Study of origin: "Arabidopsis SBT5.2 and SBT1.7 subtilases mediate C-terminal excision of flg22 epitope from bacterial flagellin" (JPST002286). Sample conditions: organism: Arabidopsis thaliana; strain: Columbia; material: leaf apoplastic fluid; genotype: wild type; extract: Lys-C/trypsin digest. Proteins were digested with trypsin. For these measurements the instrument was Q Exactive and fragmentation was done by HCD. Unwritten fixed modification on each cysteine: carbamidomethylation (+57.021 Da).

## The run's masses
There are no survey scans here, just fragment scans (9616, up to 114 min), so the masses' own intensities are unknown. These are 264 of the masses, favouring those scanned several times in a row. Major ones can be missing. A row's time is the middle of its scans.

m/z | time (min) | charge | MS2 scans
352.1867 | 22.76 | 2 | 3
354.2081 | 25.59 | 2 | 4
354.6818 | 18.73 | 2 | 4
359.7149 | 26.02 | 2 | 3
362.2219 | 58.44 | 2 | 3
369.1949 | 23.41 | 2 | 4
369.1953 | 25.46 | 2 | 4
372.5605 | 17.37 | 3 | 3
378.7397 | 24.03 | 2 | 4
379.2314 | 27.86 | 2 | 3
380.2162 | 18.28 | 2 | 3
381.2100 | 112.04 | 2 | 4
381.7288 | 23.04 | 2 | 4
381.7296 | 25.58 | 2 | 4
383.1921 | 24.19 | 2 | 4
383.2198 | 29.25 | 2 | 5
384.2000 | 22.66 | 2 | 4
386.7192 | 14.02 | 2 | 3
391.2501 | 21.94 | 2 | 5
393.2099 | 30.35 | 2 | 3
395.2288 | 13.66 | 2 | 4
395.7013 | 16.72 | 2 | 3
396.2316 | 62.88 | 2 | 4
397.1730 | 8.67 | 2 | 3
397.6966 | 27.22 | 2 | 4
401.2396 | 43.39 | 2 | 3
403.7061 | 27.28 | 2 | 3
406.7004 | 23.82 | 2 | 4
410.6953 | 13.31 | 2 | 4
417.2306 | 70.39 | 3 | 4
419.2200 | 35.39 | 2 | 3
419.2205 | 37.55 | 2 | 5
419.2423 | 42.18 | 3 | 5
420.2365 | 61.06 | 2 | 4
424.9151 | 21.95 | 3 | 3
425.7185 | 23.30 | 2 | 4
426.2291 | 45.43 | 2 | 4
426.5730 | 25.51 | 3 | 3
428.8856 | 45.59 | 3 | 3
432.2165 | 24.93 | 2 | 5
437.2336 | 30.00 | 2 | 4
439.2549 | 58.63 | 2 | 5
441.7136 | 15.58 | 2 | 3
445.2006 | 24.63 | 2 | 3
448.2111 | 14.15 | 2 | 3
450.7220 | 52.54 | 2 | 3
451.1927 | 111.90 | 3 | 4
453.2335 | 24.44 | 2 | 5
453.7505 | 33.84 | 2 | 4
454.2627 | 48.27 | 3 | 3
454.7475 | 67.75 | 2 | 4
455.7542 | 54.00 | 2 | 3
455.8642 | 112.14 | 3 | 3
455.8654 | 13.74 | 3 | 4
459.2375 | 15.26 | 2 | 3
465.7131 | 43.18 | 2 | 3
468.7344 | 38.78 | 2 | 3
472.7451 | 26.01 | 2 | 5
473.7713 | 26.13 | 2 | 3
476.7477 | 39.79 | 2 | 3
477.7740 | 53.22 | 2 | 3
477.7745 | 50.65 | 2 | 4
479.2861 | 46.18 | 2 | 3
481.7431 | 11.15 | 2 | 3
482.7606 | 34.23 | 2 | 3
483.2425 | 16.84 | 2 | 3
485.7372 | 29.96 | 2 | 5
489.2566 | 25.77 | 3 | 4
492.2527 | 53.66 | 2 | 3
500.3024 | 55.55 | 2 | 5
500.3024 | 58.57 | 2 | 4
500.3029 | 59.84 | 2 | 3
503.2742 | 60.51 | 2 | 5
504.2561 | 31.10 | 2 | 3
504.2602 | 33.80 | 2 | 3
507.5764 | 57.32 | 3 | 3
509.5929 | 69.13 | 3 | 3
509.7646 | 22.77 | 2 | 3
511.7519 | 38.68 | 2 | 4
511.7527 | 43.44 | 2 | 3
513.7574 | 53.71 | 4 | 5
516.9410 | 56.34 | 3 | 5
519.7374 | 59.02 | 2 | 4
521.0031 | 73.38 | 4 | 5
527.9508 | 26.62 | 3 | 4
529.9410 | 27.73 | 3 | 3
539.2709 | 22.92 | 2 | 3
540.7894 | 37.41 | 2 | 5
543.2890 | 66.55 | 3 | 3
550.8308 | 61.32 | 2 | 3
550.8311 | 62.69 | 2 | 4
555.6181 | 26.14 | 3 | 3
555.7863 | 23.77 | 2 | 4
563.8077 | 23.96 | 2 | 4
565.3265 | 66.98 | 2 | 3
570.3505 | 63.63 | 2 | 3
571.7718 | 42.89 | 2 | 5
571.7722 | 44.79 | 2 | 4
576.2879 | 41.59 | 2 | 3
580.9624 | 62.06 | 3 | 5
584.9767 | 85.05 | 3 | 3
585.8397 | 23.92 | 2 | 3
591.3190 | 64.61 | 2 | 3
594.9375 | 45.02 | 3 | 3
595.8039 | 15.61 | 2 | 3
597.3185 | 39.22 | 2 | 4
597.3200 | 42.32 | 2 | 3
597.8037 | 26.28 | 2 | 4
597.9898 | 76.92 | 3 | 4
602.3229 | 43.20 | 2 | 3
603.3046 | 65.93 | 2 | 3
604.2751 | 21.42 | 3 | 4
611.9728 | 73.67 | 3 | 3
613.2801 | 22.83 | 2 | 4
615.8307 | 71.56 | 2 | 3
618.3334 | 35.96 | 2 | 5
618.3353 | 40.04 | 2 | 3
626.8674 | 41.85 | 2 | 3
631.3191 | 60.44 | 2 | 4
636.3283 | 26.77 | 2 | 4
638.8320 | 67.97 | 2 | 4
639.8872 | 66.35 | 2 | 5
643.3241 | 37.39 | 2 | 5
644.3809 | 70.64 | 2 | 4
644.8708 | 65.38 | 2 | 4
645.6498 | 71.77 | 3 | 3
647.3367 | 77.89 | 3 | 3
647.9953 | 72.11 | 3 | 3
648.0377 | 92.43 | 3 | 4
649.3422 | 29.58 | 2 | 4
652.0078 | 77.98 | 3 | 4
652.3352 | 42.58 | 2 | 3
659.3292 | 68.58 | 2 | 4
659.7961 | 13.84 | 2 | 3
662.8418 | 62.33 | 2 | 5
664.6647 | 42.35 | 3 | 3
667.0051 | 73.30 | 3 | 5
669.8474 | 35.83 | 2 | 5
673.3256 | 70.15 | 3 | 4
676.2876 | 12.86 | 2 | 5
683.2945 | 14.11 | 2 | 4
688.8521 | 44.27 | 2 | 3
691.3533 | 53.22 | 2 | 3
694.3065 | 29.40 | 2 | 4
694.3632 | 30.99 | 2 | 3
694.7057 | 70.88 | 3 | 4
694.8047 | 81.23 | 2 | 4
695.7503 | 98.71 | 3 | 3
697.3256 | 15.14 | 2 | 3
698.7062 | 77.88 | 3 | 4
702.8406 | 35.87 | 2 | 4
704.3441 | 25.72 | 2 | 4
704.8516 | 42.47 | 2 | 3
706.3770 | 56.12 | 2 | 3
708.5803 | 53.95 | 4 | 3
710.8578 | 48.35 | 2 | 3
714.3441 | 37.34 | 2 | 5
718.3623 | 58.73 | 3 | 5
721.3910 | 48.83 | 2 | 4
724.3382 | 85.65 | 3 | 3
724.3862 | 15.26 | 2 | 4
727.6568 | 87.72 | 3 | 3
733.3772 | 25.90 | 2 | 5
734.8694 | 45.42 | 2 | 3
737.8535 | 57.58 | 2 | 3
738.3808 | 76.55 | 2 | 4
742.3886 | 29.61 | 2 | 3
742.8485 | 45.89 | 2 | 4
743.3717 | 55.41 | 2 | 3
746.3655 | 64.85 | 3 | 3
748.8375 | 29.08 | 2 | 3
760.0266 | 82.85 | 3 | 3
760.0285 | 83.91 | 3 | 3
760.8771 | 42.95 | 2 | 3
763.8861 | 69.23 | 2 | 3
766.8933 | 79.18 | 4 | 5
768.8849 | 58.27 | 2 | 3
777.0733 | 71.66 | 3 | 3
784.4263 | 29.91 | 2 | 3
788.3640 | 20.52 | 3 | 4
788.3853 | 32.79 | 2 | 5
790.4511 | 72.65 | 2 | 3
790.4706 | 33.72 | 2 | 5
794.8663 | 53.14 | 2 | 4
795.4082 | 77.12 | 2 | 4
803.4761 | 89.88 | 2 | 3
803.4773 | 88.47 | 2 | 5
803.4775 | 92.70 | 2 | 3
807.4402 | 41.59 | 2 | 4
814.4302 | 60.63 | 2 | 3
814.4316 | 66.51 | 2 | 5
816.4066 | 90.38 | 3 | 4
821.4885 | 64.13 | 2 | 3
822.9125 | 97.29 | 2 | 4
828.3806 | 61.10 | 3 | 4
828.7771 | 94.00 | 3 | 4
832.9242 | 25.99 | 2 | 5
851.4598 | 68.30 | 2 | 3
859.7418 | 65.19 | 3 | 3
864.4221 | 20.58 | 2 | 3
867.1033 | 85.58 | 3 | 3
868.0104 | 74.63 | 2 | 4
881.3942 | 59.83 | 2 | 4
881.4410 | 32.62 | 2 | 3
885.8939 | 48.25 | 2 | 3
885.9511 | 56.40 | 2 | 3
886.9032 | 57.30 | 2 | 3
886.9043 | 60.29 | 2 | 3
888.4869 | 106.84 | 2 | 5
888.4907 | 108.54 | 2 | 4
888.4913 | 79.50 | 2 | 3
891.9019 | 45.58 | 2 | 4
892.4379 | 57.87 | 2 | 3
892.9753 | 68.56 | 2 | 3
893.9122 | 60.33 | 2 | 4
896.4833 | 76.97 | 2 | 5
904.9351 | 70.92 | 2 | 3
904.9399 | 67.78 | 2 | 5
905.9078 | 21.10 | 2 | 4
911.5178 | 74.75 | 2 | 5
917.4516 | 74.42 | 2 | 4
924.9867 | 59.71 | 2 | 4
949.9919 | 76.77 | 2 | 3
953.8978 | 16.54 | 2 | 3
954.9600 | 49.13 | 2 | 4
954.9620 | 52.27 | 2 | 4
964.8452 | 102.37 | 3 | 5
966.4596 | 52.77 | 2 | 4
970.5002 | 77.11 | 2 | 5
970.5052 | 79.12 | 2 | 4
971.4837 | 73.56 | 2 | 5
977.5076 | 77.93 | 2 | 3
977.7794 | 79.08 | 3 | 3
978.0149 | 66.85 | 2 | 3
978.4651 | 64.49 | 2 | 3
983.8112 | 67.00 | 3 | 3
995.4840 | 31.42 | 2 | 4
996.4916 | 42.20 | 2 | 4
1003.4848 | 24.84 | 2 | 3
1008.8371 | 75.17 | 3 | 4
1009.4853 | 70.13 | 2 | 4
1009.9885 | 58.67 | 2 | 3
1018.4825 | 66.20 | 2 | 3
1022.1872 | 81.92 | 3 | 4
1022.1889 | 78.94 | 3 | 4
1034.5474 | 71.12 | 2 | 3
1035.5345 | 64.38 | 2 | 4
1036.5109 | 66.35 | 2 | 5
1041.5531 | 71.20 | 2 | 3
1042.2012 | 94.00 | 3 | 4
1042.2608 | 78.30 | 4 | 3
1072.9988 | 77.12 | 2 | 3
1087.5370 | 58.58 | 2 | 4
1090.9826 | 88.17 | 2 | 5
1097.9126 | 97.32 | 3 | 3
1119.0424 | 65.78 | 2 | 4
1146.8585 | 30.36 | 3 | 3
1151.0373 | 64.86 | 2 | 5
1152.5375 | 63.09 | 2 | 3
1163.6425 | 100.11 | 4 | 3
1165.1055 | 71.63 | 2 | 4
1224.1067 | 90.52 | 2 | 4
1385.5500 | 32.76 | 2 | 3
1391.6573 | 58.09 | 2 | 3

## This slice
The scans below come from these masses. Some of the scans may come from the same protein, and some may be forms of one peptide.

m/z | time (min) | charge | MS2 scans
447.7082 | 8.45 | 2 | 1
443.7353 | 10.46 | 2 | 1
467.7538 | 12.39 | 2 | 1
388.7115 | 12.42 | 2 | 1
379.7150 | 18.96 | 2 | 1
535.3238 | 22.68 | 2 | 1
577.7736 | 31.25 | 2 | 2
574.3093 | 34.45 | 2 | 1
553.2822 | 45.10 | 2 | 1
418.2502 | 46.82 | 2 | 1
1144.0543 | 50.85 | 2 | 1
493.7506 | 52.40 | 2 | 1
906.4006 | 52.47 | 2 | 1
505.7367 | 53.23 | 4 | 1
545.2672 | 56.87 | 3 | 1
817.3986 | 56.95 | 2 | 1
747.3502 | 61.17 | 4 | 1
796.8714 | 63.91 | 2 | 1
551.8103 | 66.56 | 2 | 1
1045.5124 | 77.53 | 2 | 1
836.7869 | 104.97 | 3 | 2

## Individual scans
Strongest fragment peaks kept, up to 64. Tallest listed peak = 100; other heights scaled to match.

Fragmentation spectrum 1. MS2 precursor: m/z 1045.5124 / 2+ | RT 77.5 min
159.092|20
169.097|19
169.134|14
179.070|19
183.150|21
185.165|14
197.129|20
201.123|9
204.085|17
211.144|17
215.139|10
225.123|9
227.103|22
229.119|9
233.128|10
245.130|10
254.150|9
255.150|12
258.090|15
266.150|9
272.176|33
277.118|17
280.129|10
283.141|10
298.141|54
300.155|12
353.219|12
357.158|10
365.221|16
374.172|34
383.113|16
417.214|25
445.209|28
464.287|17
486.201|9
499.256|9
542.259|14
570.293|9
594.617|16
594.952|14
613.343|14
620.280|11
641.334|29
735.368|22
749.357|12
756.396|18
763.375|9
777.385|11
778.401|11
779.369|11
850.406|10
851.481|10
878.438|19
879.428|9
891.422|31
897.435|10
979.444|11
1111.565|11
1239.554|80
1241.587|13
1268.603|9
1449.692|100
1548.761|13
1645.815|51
Labelled peaks:
735.37	y6
979.44	y8 +ED
1239.55	y10 +PY
620.28	y10++
1449.69	y12 +PI
1548.76	y13 +V
1645.82	y14 +P
169.10	b2 +AP
298.14	b3 +E
445.21	b4 +F
542.26	b5 +P
641.33	b6 +V
280.13	b3-H2O
417.21	a4
169.13	internal PV-CO
183.15	internal PI-CO
197.13	internal PV
201.12	internal SL
211.14	internal PI
227.10	internal PE
245.13	internal FP
277.12	internal EF
374.17	internal PEF
570.29	internal PEFPV
159.09	imm. W
Suggested sequence: APEFPVPIPYEDSWDSLK - 99%

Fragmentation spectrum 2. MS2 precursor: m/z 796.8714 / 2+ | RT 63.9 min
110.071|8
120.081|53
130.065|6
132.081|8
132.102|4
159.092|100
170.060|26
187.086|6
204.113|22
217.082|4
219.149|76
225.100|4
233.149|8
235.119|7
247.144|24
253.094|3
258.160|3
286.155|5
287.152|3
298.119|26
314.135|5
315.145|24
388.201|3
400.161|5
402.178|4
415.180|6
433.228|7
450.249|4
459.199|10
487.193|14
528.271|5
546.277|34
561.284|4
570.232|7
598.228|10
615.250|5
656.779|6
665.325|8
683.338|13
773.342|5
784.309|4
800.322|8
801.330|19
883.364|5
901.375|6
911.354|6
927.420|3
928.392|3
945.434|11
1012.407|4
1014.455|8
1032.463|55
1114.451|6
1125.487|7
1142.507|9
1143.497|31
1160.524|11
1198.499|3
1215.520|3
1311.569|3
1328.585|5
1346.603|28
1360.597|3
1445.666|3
Labelled peaks:
132.10	y1 +L
233.15	y2 +T
546.28	y5 +PTD
683.34	y6 +H
945.43	y8 +FD
1032.46	y9 +S
1160.52	y10 +Q
1346.60	y11 +W
1445.67	y12 +V
247.14	b2 +FV
433.23	b3 +W
561.28	b4 +Q
1360.60	b11
528.27	y5-H2O
665.33	y6-H2O
927.42	y8-H2O
1014.46	y9-H2O
1142.51	y10-H2O
1143.50	y10-NH3
1328.59	y11-H2O
219.15	a2
217.08	internal TD
225.10	internal DH-CO
235.12	internal HP
253.09	internal DH
258.16	internal VW-CO
286.16	internal VW
287.15	internal WQ-CO
314.14	internal PTD
315.15	internal WQ
400.16	internal FDH
402.18	internal WQS
415.18	internal PTDT
487.19	internal SFDH
110.07	imm. H
120.08	imm. F
159.09	imm. W
Suggested sequence: FVWQSFDHPTDTL - 99%

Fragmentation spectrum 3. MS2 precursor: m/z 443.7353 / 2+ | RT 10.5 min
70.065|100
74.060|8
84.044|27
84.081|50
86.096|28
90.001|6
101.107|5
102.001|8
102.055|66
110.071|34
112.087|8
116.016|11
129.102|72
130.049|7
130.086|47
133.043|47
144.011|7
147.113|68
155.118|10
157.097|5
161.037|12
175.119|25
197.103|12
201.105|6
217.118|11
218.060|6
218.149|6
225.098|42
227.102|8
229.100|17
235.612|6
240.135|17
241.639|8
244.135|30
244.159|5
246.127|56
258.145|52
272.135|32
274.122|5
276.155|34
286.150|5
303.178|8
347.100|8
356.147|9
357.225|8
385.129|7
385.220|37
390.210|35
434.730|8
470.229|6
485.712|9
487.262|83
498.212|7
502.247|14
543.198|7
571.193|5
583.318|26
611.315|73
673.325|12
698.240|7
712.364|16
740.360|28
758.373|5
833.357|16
Labelled peaks:
147.11	y1 +K
276.16	y2 +E
502.25	y4 +PE
272.14	b2 +RD
385.22	b3 +I
241.64	b4++ +P
611.32	b5 +E
740.36	b6 +E
129.10	y1-H2O
130.09	y1-NH3
258.15	y2-H2O
357.23	a3
583.32	a5
712.36	a6
434.73	precursor-H2O++
356.15	internal PEE
70.07	imm. P
84.04	imm. E-H2O
84.08	imm. K-NH3
86.10	imm. L/I
101.11	imm. K
102.06	imm. E
112.09	imm. R-NH3
Suggested sequence: RDIPEEK - 95%
Likely interfering peptide: CLSHCGEPSQR, charge 3, m/z 444.19; its peaks: y1 175.12, b2 274.12, y2 303.18, y3 390.21, y4 487.26, b4 498.21, y6 673.33, y7 833.36

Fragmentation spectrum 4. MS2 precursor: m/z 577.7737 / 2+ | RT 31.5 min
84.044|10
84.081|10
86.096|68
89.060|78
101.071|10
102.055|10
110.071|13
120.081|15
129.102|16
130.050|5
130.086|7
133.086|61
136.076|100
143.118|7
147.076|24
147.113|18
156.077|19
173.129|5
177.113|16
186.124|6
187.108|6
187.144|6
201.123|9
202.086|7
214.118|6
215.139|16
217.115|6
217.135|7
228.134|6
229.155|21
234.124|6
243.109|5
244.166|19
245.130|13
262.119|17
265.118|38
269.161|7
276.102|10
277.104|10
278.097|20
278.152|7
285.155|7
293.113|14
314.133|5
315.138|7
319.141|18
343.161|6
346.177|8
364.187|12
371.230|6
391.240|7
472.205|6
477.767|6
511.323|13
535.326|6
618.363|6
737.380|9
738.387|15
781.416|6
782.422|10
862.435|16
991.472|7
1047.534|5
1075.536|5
Labelled peaks:
147.11	y1 +K
278.15	y2 +M
391.24	y3 +L
618.36	y5 +VQ
862.44	y7 +ED
991.47	y8 +E
293.11	b2 +YE
129.10	y1-H2O
130.09	y1-NH3
265.12	a2
343.16	internal DVQ
472.21	internal EDVQ
84.04	imm. E-H2O
84.08	imm. K-NH3
86.10	imm. L/I
101.07	imm. Q
102.06	imm. E
136.08	imm. Y
Suggested sequence: YEEDVQLMK - 99%

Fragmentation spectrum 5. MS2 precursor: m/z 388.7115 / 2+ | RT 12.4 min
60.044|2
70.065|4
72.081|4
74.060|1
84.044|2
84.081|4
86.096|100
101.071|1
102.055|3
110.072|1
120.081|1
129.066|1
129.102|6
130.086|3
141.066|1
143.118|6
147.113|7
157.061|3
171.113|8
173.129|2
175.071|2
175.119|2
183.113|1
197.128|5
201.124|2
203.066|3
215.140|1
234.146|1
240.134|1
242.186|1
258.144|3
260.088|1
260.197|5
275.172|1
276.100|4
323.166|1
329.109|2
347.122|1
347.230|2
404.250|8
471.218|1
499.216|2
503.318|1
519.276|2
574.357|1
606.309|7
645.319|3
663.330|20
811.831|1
Labelled peaks:
147.11	y1 +K
260.20	y2 +L
347.23	y3 +S
404.25	y4 +G
519.28	y5 +D
606.31	y6 +S
663.33	y7 +G
171.11	b2 +LG
258.14	b3 +S
129.10	y1-H2O
130.09	y1-NH3
242.19	y2-H2O
645.32	y7-H2O
323.17	y7-H2O++
240.13	b3-H2O
499.22	b6-H2O
143.12	a2
173.13	internal SL-CO
175.07	internal SD-CO
183.11	internal SL-H2O
201.12	internal SL
203.07	internal SD
260.09	internal GSD
347.12	internal SDGS
60.04	imm. S
84.08	imm. K-NH3
86.10	imm. L/I
Suggested sequence: LGSDGSLK - 99%

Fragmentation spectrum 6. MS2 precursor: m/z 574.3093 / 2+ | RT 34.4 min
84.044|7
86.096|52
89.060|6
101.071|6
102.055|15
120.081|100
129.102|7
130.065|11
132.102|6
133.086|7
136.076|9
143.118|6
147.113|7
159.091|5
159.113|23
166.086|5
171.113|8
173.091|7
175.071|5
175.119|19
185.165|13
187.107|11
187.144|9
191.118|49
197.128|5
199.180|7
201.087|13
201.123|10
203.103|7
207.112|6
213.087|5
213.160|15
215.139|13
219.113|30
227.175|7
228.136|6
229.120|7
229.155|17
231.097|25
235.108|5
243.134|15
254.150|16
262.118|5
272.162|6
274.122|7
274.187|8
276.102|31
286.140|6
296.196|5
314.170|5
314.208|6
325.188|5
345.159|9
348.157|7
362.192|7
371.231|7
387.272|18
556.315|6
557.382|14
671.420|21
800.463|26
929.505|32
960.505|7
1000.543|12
Labelled peaks:
175.12	y1 +R
274.19	y2 +V
387.27	y3 +L
557.38	y5 +GI
671.42	y6 +N
800.46	y7 +E
929.51	y8 +E
1000.54	y9 +A
219.11	b2 +FA
348.16	b3 +E
191.12	a2
143.12	internal GI-CO
171.11	internal GI
173.09	internal AE-CO
185.17	internal LV-CO
199.18	internal IL-CO
201.09	internal AE
213.16	internal LV
227.18	internal IL
84.04	imm. E-H2O
86.10	imm. L/I
102.06	imm. E
120.08	imm. F
Suggested sequence: FAEENGILVR - 99%

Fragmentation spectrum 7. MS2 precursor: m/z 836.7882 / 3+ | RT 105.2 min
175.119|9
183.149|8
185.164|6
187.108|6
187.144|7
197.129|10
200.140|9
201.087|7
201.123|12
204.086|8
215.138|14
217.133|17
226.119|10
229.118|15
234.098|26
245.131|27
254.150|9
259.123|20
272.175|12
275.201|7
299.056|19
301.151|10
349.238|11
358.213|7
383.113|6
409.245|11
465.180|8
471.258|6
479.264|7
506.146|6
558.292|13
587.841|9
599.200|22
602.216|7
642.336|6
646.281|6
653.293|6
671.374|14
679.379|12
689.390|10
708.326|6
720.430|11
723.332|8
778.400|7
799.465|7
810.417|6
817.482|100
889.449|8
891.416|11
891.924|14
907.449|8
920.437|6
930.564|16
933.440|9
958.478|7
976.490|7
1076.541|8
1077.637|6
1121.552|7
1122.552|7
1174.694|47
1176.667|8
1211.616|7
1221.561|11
Labelled peaks:
720.43	y6
817.48	y7 +P
409.25	y7++
930.56	y8 +L
1077.64	y9 +F
1174.69	y10 +P
587.84	y10++
215.14	b2 +LT
689.39	b6
889.45	b8 +AE
976.49	b9 +S
1221.56	b11 +MN
799.47	y7-H2O
197.13	b2-H2O
671.37	b6-H2O
958.48	b9-H2O
187.14	a2
358.21	internal LPF
471.26	internal LPPY
558.29	internal PPYLS
Suggested sequence: LTIDFVAESMNLPFLPPYLSLK - 90%

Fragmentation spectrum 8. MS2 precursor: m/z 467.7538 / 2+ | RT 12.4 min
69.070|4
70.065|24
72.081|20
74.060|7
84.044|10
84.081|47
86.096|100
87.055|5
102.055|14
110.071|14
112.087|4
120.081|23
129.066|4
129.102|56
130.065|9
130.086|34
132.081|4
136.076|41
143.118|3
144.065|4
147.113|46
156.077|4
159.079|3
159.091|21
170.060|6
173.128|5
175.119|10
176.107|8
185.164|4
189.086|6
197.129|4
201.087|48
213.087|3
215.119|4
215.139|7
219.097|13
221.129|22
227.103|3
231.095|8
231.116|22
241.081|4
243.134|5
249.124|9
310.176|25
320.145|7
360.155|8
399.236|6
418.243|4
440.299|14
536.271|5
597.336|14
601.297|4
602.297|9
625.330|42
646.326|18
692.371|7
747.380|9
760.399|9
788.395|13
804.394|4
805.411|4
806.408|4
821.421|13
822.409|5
Labelled peaks:
147.11	y1 +K
310.18	y2 +Y
536.27	y4 +PE
692.37	y5 +R
821.42	y6 +E
243.13	b2 +IE
399.24	b3 +R
625.33	b5 +PE
788.40	b6 +Y
129.10	y1-H2O
130.09	y1-NH3
804.39	y6-NH3
215.14	a2
597.34	a5
760.40	a6
227.10	internal PE
70.07	imm. P
84.04	imm. E-H2O
84.08	imm. K-NH3
86.10	imm. L/I
102.06	imm. E
112.09	imm. R-NH3
136.08	imm. Y
Suggested sequence: IERPEYK - 98%

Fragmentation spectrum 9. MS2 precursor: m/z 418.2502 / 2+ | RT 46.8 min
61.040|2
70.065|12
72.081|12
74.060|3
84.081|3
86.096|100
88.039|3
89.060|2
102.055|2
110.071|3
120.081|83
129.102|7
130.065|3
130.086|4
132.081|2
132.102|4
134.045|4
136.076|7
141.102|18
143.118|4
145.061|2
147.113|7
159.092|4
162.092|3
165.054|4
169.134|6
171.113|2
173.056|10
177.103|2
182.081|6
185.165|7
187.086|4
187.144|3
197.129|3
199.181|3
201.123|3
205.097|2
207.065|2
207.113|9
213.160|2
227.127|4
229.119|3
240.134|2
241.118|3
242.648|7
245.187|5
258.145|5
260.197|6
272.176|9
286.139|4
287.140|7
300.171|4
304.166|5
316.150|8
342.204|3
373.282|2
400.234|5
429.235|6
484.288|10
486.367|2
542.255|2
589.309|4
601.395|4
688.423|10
Labelled peaks:
147.11	y1 +K
260.20	y2 +I
373.28	y3 +L
486.37	y4 +L
601.40	y5 +D
688.42	y6 +S
129.10	y1-H2O
130.09	y1-NH3
207.11	a2
201.12	internal DL-CO
229.12	internal DL
316.15	internal SDL
342.20	internal DLL
429.24	internal SDLL
84.08	imm. K-NH3
86.10	imm. L/I
88.04	imm. D
120.08	imm. F
Suggested sequence: FSDLLIK - 98%

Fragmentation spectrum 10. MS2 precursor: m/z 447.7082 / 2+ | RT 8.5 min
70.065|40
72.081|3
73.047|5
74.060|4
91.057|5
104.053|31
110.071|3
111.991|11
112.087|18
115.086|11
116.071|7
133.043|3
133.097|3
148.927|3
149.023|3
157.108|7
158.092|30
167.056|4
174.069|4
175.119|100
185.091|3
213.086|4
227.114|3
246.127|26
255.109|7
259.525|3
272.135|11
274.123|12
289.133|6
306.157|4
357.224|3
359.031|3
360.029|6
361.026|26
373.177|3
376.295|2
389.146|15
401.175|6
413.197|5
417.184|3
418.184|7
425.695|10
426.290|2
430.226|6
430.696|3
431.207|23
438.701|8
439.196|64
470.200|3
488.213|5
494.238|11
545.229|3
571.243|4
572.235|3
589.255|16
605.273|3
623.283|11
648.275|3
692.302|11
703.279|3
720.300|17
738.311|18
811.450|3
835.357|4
Labelled peaks:
175.12	y1 +R
306.16	y2 +M
494.24	y4 +ST
623.28	y5 +E
738.31	y6 +D
272.14	b2 +RD
401.18	b3 +E
488.21	b4 +S
589.26	b5 +T
720.30	b6 +M
157.11	y1-H2O
158.09	y1-NH3
289.13	y2-NH3
605.27	y5-H2O
255.11	b2-NH3
470.20	b4-H2O
571.24	b5-H2O
572.24	b5-NH3
703.28	b6-NH3
373.18	a3
692.30	a6
438.70	precursor-H2O++
439.20	precursor-NH3++
74.06	imm. T
104.05	imm. M
112.09	imm. R-NH3
Suggested sequence: RDESTMR - 99%

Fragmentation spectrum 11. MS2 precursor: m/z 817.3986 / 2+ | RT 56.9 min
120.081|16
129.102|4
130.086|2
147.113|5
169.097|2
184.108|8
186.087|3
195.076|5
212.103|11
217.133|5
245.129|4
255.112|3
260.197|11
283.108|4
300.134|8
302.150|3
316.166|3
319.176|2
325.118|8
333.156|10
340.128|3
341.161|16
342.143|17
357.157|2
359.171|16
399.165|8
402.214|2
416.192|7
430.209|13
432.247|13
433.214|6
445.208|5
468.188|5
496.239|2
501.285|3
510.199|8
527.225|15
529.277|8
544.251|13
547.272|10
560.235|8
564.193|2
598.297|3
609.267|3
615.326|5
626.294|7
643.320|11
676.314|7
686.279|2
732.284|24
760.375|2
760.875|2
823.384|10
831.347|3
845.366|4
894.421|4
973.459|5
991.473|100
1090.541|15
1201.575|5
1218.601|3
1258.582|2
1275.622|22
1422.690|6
Labelled peaks:
147.11	y1 +K
260.20	y2 +L
432.25	y4 +GD
547.27	y5 +D
676.31	y6 +E
823.38	y7 +F
894.42	y8 +A
991.47	y9 +P
496.24	y9++
1090.54	y10 +V
1218.60	y11 +Q
1275.62	y12 +G
1422.69	y13 +F
760.38	y14++ +P
212.10	b2 +NP
359.17	b3 +F
416.19	b4 +G
544.25	b5 +Q
643.32	b6 +V
129.10	y1-H2O
130.09	y1-NH3
973.46	y9-H2O
1201.58	y11-NH3
195.08	b2-NH3
341.16	b3-H2O
342.14	b3-NH3
399.17	b4-NH3
527.23	b5-NH3
626.29	b6-NH3
184.11	a2
615.33	a6
169.10	internal PA
186.09	internal GQ
217.13	internal PF-CO
245.13	internal PF
302.15	internal PFG
316.17	internal PAF
333.16	internal FGQ
430.21	internal PFGQ
445.21	internal PAFE
529.28	internal PFGQV
560.24	internal PAFED
120.08	imm. F
760.88	y14++ M+1
Suggested sequence: NPFGQVPAFEDGDLK - 99%

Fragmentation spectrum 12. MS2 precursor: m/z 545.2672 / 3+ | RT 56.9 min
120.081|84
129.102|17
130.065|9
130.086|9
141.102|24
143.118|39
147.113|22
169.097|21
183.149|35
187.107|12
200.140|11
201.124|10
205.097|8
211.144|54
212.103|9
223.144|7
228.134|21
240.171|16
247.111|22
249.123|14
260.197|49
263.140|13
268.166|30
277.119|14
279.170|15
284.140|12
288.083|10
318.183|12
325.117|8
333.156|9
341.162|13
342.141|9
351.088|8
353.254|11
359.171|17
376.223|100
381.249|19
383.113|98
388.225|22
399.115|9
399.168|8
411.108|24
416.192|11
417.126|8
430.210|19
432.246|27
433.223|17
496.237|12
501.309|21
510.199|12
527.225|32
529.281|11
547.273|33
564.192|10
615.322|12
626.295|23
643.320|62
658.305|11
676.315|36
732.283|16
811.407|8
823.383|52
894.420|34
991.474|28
The same neutral mass as scan 11, in a different charge state and at about the same time. The peaks in common include scan 11's y2, y4, y5, y6, y7, y8, y9 and y9++.
Labelled peaks:
147.11	y1 +K
260.20	y2 +L
432.25	y4 +GD
547.27	y5 +D
676.32	y6 +E
823.38	y7 +F
894.42	y8 +A
991.47	y9 +P
496.24	y9++
212.10	b2 +NP
359.17	b3 +F
416.19	b4 +G
643.32	b6 +QV
811.41	b8 +PA
129.10	y1-H2O
130.09	y1-NH3
658.31	y6-H2O
341.16	b3-H2O
342.14	b3-NH3
399.17	b4-NH3
527.23	b5-NH3
626.30	b6-NH3
615.32	a6
141.10	internal PA-CO
169.10	internal PA
200.14	internal QV-CO
205.10	internal FG
228.13	internal QV
249.12	internal FE-CO
268.17	internal VPA
277.12	internal FE
288.08	internal DGD
333.16	internal FGQ
417.13	internal EDGD
430.21	internal PFGQ
529.28	internal PFGQV
120.08	imm. F
Suggested sequence: NPFGQVPAFEDGDLK - 99%

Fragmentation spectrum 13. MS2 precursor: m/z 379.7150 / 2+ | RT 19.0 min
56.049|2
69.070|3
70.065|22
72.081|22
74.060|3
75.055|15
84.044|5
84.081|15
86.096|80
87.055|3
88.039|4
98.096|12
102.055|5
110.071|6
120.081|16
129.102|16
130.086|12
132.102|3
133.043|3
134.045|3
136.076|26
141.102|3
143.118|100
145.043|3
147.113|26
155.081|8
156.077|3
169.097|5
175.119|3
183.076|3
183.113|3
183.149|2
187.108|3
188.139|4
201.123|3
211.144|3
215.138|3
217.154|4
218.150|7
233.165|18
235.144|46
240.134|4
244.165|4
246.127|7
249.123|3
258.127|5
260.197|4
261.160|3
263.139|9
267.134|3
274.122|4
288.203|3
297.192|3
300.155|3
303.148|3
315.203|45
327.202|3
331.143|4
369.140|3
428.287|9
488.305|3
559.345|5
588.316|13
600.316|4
Labelled peaks:
147.11	y1 +K
244.17	y2 +P
315.20	y3 +A
428.29	y4 +I
331.14	b3 +SGW
129.10	y1-H2O
130.09	y1-NH3
297.19	y3-H2O
303.15	a3
70.07	imm. P
84.08	imm. K-NH3
86.10	imm. L/I
Suggested sequence: SGWIAPK - 95%

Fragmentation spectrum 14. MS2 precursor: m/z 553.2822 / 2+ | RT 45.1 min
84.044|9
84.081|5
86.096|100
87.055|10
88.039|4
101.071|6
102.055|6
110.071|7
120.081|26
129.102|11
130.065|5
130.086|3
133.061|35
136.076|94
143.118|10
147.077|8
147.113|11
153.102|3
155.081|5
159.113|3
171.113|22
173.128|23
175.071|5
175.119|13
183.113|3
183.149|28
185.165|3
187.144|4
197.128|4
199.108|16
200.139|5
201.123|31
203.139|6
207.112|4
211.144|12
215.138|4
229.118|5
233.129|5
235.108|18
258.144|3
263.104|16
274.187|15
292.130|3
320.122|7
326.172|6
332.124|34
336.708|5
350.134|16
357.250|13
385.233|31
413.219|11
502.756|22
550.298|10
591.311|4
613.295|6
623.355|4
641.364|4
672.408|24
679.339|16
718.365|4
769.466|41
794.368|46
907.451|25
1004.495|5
Labelled peaks:
175.12	y1 +R
274.19	y2 +V
550.30	y4 +FE
679.34	y5 +E
794.37	y6 +D
907.45	y7 +I
502.76	y8++ +P
199.11	b2 +TP
171.11	a2
326.17	internal PID
84.04	imm. E-H2O
86.10	imm. L/I
88.04	imm. D
102.06	imm. E
120.08	imm. F
Suggested sequence: TPIDEFEVR - 99%

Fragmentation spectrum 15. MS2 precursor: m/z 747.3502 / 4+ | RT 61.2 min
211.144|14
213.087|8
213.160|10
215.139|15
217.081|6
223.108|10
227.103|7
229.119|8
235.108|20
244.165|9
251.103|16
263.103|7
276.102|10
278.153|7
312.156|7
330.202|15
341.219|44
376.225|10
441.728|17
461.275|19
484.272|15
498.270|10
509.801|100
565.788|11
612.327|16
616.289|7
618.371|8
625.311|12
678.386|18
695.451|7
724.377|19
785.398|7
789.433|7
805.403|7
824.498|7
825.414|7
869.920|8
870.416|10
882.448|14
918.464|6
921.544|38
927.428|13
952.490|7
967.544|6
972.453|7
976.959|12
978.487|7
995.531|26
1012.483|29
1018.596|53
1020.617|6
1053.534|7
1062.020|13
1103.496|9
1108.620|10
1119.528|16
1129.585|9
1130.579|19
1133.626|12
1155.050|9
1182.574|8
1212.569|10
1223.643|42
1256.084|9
Labelled peaks:
278.15	y2 +MK
618.37	y5 +VQL
869.92	y13++
927.43	y14++ +D
976.96	y15++ +V
1012.48	y16++ +A
1062.02	y17++ +V
1119.53	y18++ +D
1155.05	y19++ +A
215.14	b2 +IT
312.16	b3-H2O
870.42	y13++ M+1
Suggested sequence: ITDFSNADVAVDQYHRYEEDVQLMK - 90%

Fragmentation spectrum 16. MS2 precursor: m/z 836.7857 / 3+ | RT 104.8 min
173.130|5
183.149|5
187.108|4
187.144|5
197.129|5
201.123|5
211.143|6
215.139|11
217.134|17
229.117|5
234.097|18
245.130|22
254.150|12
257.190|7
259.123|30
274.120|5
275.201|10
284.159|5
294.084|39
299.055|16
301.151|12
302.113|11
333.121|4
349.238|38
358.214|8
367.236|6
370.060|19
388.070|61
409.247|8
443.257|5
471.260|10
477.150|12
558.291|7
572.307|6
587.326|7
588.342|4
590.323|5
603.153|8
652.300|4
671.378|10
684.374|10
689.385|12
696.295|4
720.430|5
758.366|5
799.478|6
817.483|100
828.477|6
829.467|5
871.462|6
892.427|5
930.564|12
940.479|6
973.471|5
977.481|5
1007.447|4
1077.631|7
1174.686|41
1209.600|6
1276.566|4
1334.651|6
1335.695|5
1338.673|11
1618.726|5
Same precursor as scan 7 and at about the same time. The peaks in common include that scan's b2, b6, y6, y7, y7++, y8, y9 and y10.
Labelled peaks:
720.43	y6
817.48	y7 +P
409.25	y7++
930.56	y8 +L
1077.63	y9 +F
1174.69	y10 +P
215.14	b2 +LT
443.26	b4 +ID
590.32	b5 +F
689.39	b6 +V
1334.65	b12
799.48	y7-H2O
197.13	b2-H2O
572.31	b5-H2O
671.38	b6-H2O
871.46	b8-H2O
187.14	a2
333.12	internal SMN
358.21	internal LPF
471.26	internal LPPY
558.29	internal PPYLS
Suggested sequence: LTIDFVAESMNLPFLPPYLSLK - 90%

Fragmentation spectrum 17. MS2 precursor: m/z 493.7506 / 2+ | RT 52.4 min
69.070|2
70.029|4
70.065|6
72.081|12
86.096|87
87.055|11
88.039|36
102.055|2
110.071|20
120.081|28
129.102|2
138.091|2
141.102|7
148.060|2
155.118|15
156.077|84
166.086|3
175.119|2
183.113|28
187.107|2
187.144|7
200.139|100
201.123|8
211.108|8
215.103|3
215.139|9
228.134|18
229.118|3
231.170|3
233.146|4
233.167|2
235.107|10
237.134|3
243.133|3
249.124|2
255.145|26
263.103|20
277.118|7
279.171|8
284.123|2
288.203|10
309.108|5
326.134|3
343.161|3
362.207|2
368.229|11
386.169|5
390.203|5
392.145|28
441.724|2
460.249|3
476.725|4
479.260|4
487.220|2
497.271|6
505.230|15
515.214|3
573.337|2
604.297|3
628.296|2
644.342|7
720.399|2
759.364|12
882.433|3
Labelled peaks:
156.08	y1 +H
255.15	y2 +V
368.23	y3 +L
497.27	y4 +E
644.34	y5 +F
759.36	y6 +D
228.13	b2 +NL
343.16	b3 +D
237.13	y2-H2O
479.26	y4-H2O
211.11	b2-NH3
326.13	b3-NH3
87.06	a1
200.14	a2
201.12	internal LD-CO
215.14	internal EL-CO
229.12	internal LD
235.11	internal DF-CO
243.13	internal EL
249.12	internal FE-CO
263.10	internal DF
277.12	internal FE
390.20	internal FEL
392.15	internal DFE
505.23	internal LDFE
72.08	imm. V
86.10	imm. L/I
88.04	imm. D
102.06	imm. E
110.07	imm. H
120.08	imm. F
Suggested sequence: NLDFELVH - 99%

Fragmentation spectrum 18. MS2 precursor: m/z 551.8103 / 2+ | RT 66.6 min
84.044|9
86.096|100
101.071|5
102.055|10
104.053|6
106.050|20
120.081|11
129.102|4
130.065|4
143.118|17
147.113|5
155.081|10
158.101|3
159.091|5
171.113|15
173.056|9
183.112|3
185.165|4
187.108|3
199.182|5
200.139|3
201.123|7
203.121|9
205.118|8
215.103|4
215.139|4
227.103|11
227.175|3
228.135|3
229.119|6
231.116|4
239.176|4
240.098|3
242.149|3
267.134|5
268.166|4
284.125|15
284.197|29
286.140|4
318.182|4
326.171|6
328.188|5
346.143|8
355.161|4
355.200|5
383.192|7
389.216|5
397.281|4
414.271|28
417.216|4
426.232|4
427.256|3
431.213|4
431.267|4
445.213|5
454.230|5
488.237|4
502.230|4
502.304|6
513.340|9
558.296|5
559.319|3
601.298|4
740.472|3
Labelled peaks:
106.05	y1 +S
205.12	y2 +V
431.21	y4 +PE
488.24	y5 +G
171.11	b2 +GI
284.20	b3 +I
397.28	b4 +I
187.11	y2-H2O
143.12	a2
155.08	internal GP
199.18	internal II-CO
201.12	internal EV-CO
227.10	internal PE
227.18	internal II
229.12	internal EV
284.13	internal GPE
326.17	internal PEV
355.16	internal AGPE
383.19	internal GPEV
389.22	internal IFAG
84.04	imm. E-H2O
86.10	imm. L/I
102.06	imm. E
120.08	imm. F
Suggested sequence: GIIIFAGPEVS - 99%

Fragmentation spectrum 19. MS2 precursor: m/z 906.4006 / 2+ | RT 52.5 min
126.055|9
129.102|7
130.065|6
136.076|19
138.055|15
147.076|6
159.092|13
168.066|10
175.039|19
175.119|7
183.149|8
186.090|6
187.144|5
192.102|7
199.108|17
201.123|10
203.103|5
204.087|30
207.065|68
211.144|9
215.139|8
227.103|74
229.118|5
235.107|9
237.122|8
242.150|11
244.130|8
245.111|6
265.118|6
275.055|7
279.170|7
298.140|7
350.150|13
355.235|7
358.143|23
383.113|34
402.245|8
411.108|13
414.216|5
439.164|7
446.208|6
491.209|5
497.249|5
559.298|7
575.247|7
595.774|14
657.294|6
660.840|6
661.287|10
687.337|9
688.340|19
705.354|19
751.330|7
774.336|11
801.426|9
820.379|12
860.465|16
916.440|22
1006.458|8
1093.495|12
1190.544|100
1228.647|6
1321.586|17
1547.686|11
Labelled peaks:
175.12	y1 +R
402.25	y4 +GIG
705.35	y7 +SSE
820.38	y8 +D
1006.46	y9 +W
1093.50	y10 +S
1190.54	y11 +P
595.77	y11++
1321.59	y12 +M
661.29	y12++
1547.69	y14 +PE
774.34	y14++
265.12	b2 +YT
491.21	b4 +PE
687.34	y7-H2O
237.12	a2
358.14	internal PEM
136.08	imm. Y
159.09	imm. W
Suggested sequence: YTPEMPSWDSSEGIGR - 99%

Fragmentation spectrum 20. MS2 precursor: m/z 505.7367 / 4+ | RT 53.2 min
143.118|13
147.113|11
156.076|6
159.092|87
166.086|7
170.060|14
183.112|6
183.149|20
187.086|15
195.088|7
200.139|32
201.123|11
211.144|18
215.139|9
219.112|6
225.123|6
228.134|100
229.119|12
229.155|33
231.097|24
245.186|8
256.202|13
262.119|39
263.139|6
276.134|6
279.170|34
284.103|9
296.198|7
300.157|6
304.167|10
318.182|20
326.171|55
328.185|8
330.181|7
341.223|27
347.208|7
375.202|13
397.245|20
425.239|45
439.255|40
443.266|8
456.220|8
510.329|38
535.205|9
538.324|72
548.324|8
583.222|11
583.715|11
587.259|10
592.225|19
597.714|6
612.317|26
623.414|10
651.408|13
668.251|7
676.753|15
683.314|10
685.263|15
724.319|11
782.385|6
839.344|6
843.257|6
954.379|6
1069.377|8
Labelled peaks:
147.11	y1 +K
456.22	y4 +DGH
587.26	y5 +M
724.32	y6 +H
839.34	y7 +D
954.38	y8 +D
535.21	y9++ +D
592.23	y10++ +N
685.26	y11++ +W
211.14	b2 +IP
439.26	b4 +LD
538.32	b5 +V
651.41	b6 +I
583.22	y10-H2O++
583.72	y10-NH3++
676.75	y11-NH3++
183.15	a2
510.33	a5
623.41	a6
326.17	internal PLD
328.19	internal LDV
425.24	internal PLDV
159.09	imm. W
Suggested sequence: IPLDVIWNDDDHMDGHK - 99%

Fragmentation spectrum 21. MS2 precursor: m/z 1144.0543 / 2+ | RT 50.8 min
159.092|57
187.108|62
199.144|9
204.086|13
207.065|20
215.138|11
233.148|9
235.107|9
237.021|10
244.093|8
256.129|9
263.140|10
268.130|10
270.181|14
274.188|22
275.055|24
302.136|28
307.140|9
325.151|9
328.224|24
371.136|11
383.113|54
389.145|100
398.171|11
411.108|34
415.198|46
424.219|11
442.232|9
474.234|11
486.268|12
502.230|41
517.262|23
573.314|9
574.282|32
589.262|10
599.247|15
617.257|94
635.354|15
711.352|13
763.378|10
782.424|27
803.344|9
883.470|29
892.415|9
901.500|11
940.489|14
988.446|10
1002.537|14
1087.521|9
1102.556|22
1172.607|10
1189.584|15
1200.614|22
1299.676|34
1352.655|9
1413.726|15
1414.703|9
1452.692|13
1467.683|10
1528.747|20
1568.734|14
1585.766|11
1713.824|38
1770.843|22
Labelled peaks:
517.26	y5
574.28	y6 +G
988.45	y10
1087.52	y11 +V
270.18	b3 +IVG
635.35	b6 +VEH
782.42	b7 +F
883.47	b8 +T
940.49	b9 +G
1200.61	b11 +PY
1299.68	b12 +V
1413.73	b13 +N
1528.75	b14 +D
1585.77	b15 +G
1713.82	b16 +Q
1770.84	b17 +G
302.14	y3-NH3
1568.73	b15-NH3
1172.61	a11
256.13	internal TGP
474.23	internal PYVN
589.26	internal PYVND
Suggested sequence: IVGVEHFTGPYVNDGQGPTSVN - 99%

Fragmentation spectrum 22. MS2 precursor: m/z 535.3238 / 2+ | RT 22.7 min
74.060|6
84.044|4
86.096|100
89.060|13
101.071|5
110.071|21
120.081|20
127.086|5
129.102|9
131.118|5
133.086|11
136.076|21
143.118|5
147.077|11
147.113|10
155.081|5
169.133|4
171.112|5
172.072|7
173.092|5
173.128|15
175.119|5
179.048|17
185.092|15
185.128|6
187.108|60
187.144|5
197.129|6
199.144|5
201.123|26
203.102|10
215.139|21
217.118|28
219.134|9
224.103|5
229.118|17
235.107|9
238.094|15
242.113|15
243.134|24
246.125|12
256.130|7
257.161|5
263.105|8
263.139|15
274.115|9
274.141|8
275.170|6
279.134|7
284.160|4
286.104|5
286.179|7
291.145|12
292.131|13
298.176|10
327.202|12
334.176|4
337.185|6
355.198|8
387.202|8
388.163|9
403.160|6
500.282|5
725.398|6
Labelled peaks: none made
Suggested sequence: unassigned

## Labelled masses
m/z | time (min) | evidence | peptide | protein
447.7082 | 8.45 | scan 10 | RDESTMR | At1g78830
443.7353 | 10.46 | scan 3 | RDIPEEK | GLX1 (or a close relative)
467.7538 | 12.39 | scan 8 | IERPEYK | GLX1
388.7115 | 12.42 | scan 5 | LGSDGSLK | At1g78830 (or a close relative)
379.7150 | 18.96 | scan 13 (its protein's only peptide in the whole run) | SGWIAPK | At1g58050 (rests on one peptide)
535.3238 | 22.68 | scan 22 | unknown | -
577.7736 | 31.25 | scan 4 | YEEDVQLMK | BGLU40
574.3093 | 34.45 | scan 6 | FAEENGILVR | XYN5
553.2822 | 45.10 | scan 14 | TPIDEFEVR | CXE7
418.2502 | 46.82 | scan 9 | FSDLLIK | At3g48460 (or a close relative)
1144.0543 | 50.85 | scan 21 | IVGVEHFTGPYVNDGQGPTSVN | At1g78830 (or a close relative)
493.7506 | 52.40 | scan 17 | NLDFELVH | GSTF2 (or a close relative)
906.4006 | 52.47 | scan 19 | YTPEMPSWDSSEGIGR | CYCLASE2
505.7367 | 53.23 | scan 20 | IPLDVIWNDDDHMDGHK | XYL1
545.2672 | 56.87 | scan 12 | NPFGQVPAFEDGDLK | GSTF2 (or a close relative)
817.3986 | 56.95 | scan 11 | NPFGQVPAFEDGDLK | GSTF2 (or a close relative)
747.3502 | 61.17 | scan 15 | ITDFSNADVAVDQYHRYEEDVQLMK | BGLU40
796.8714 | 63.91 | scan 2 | FVWQSFDHPTDTL | At1g78830 (or a close relative)
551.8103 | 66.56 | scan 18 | GIIIFAGPEVS | XYN5
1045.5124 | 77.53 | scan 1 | APEFPVPIPYEDSWDSLK | CXE7
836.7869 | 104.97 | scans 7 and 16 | LTIDFVAESMNLPFLPPYLSLK | At3g48460

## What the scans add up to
- Scans 1 and 14: 2 peptides of Probable carboxylesterase 7 (CXE7, Q9ZQ91, Arabidopsis thaliana). These scans cover residues 112-129 and 196-204 of its 312 residues.
- Scans 2, 5, 10 and 21: 4 peptides of EP1-like glycoprotein 2 (At1g78830, Q9ZVA2, Arabidopsis thaliana). These scans cover residues 86-92, 157-169, 297-304 and 387-408 of its 455 residues. 3 of the peptides could also come from a close relative.
- Scans 3 and 8: 2 peptides of Lactoylglutathione lyase GLX1 (GLX1, O65398, Arabidopsis thaliana). These scans cover residues 47-53 and 177-183 of its 283 residues. 1 of the peptides could also come from a close relative.
- Scans 4 and 15: 2 peptides of Beta-glucosidase 40 (BGLU40, Q9FZE0, Arabidopsis thaliana). These scans cover residues 76-100 of its 510 residues.
- Scans 6 and 18: 2 peptides of Endo-1,4-beta-xylanase 5 (XYN5, A0A1P8B8F8, Arabidopsis thaliana). These scans cover residues 271-280 and 467-477 of its 569 residues.
- Scans 7, 9 and 16: 2 peptides of GDSL esterase/lipase At3g48460 (At3g48460, Q9STM6, Arabidopsis thaliana). These scans cover residues 86-107 and 370-376 of its 381 residues. 1 of the peptides could also come from a close relative.
- Scans 11, 12 and 17: 2 peptides of Glutathione S-transferase F2 (GSTF2, P46422, Arabidopsis thaliana). These scans cover residues 26-33 and 50-64 of its 212 residues. Each could also come from a close relative.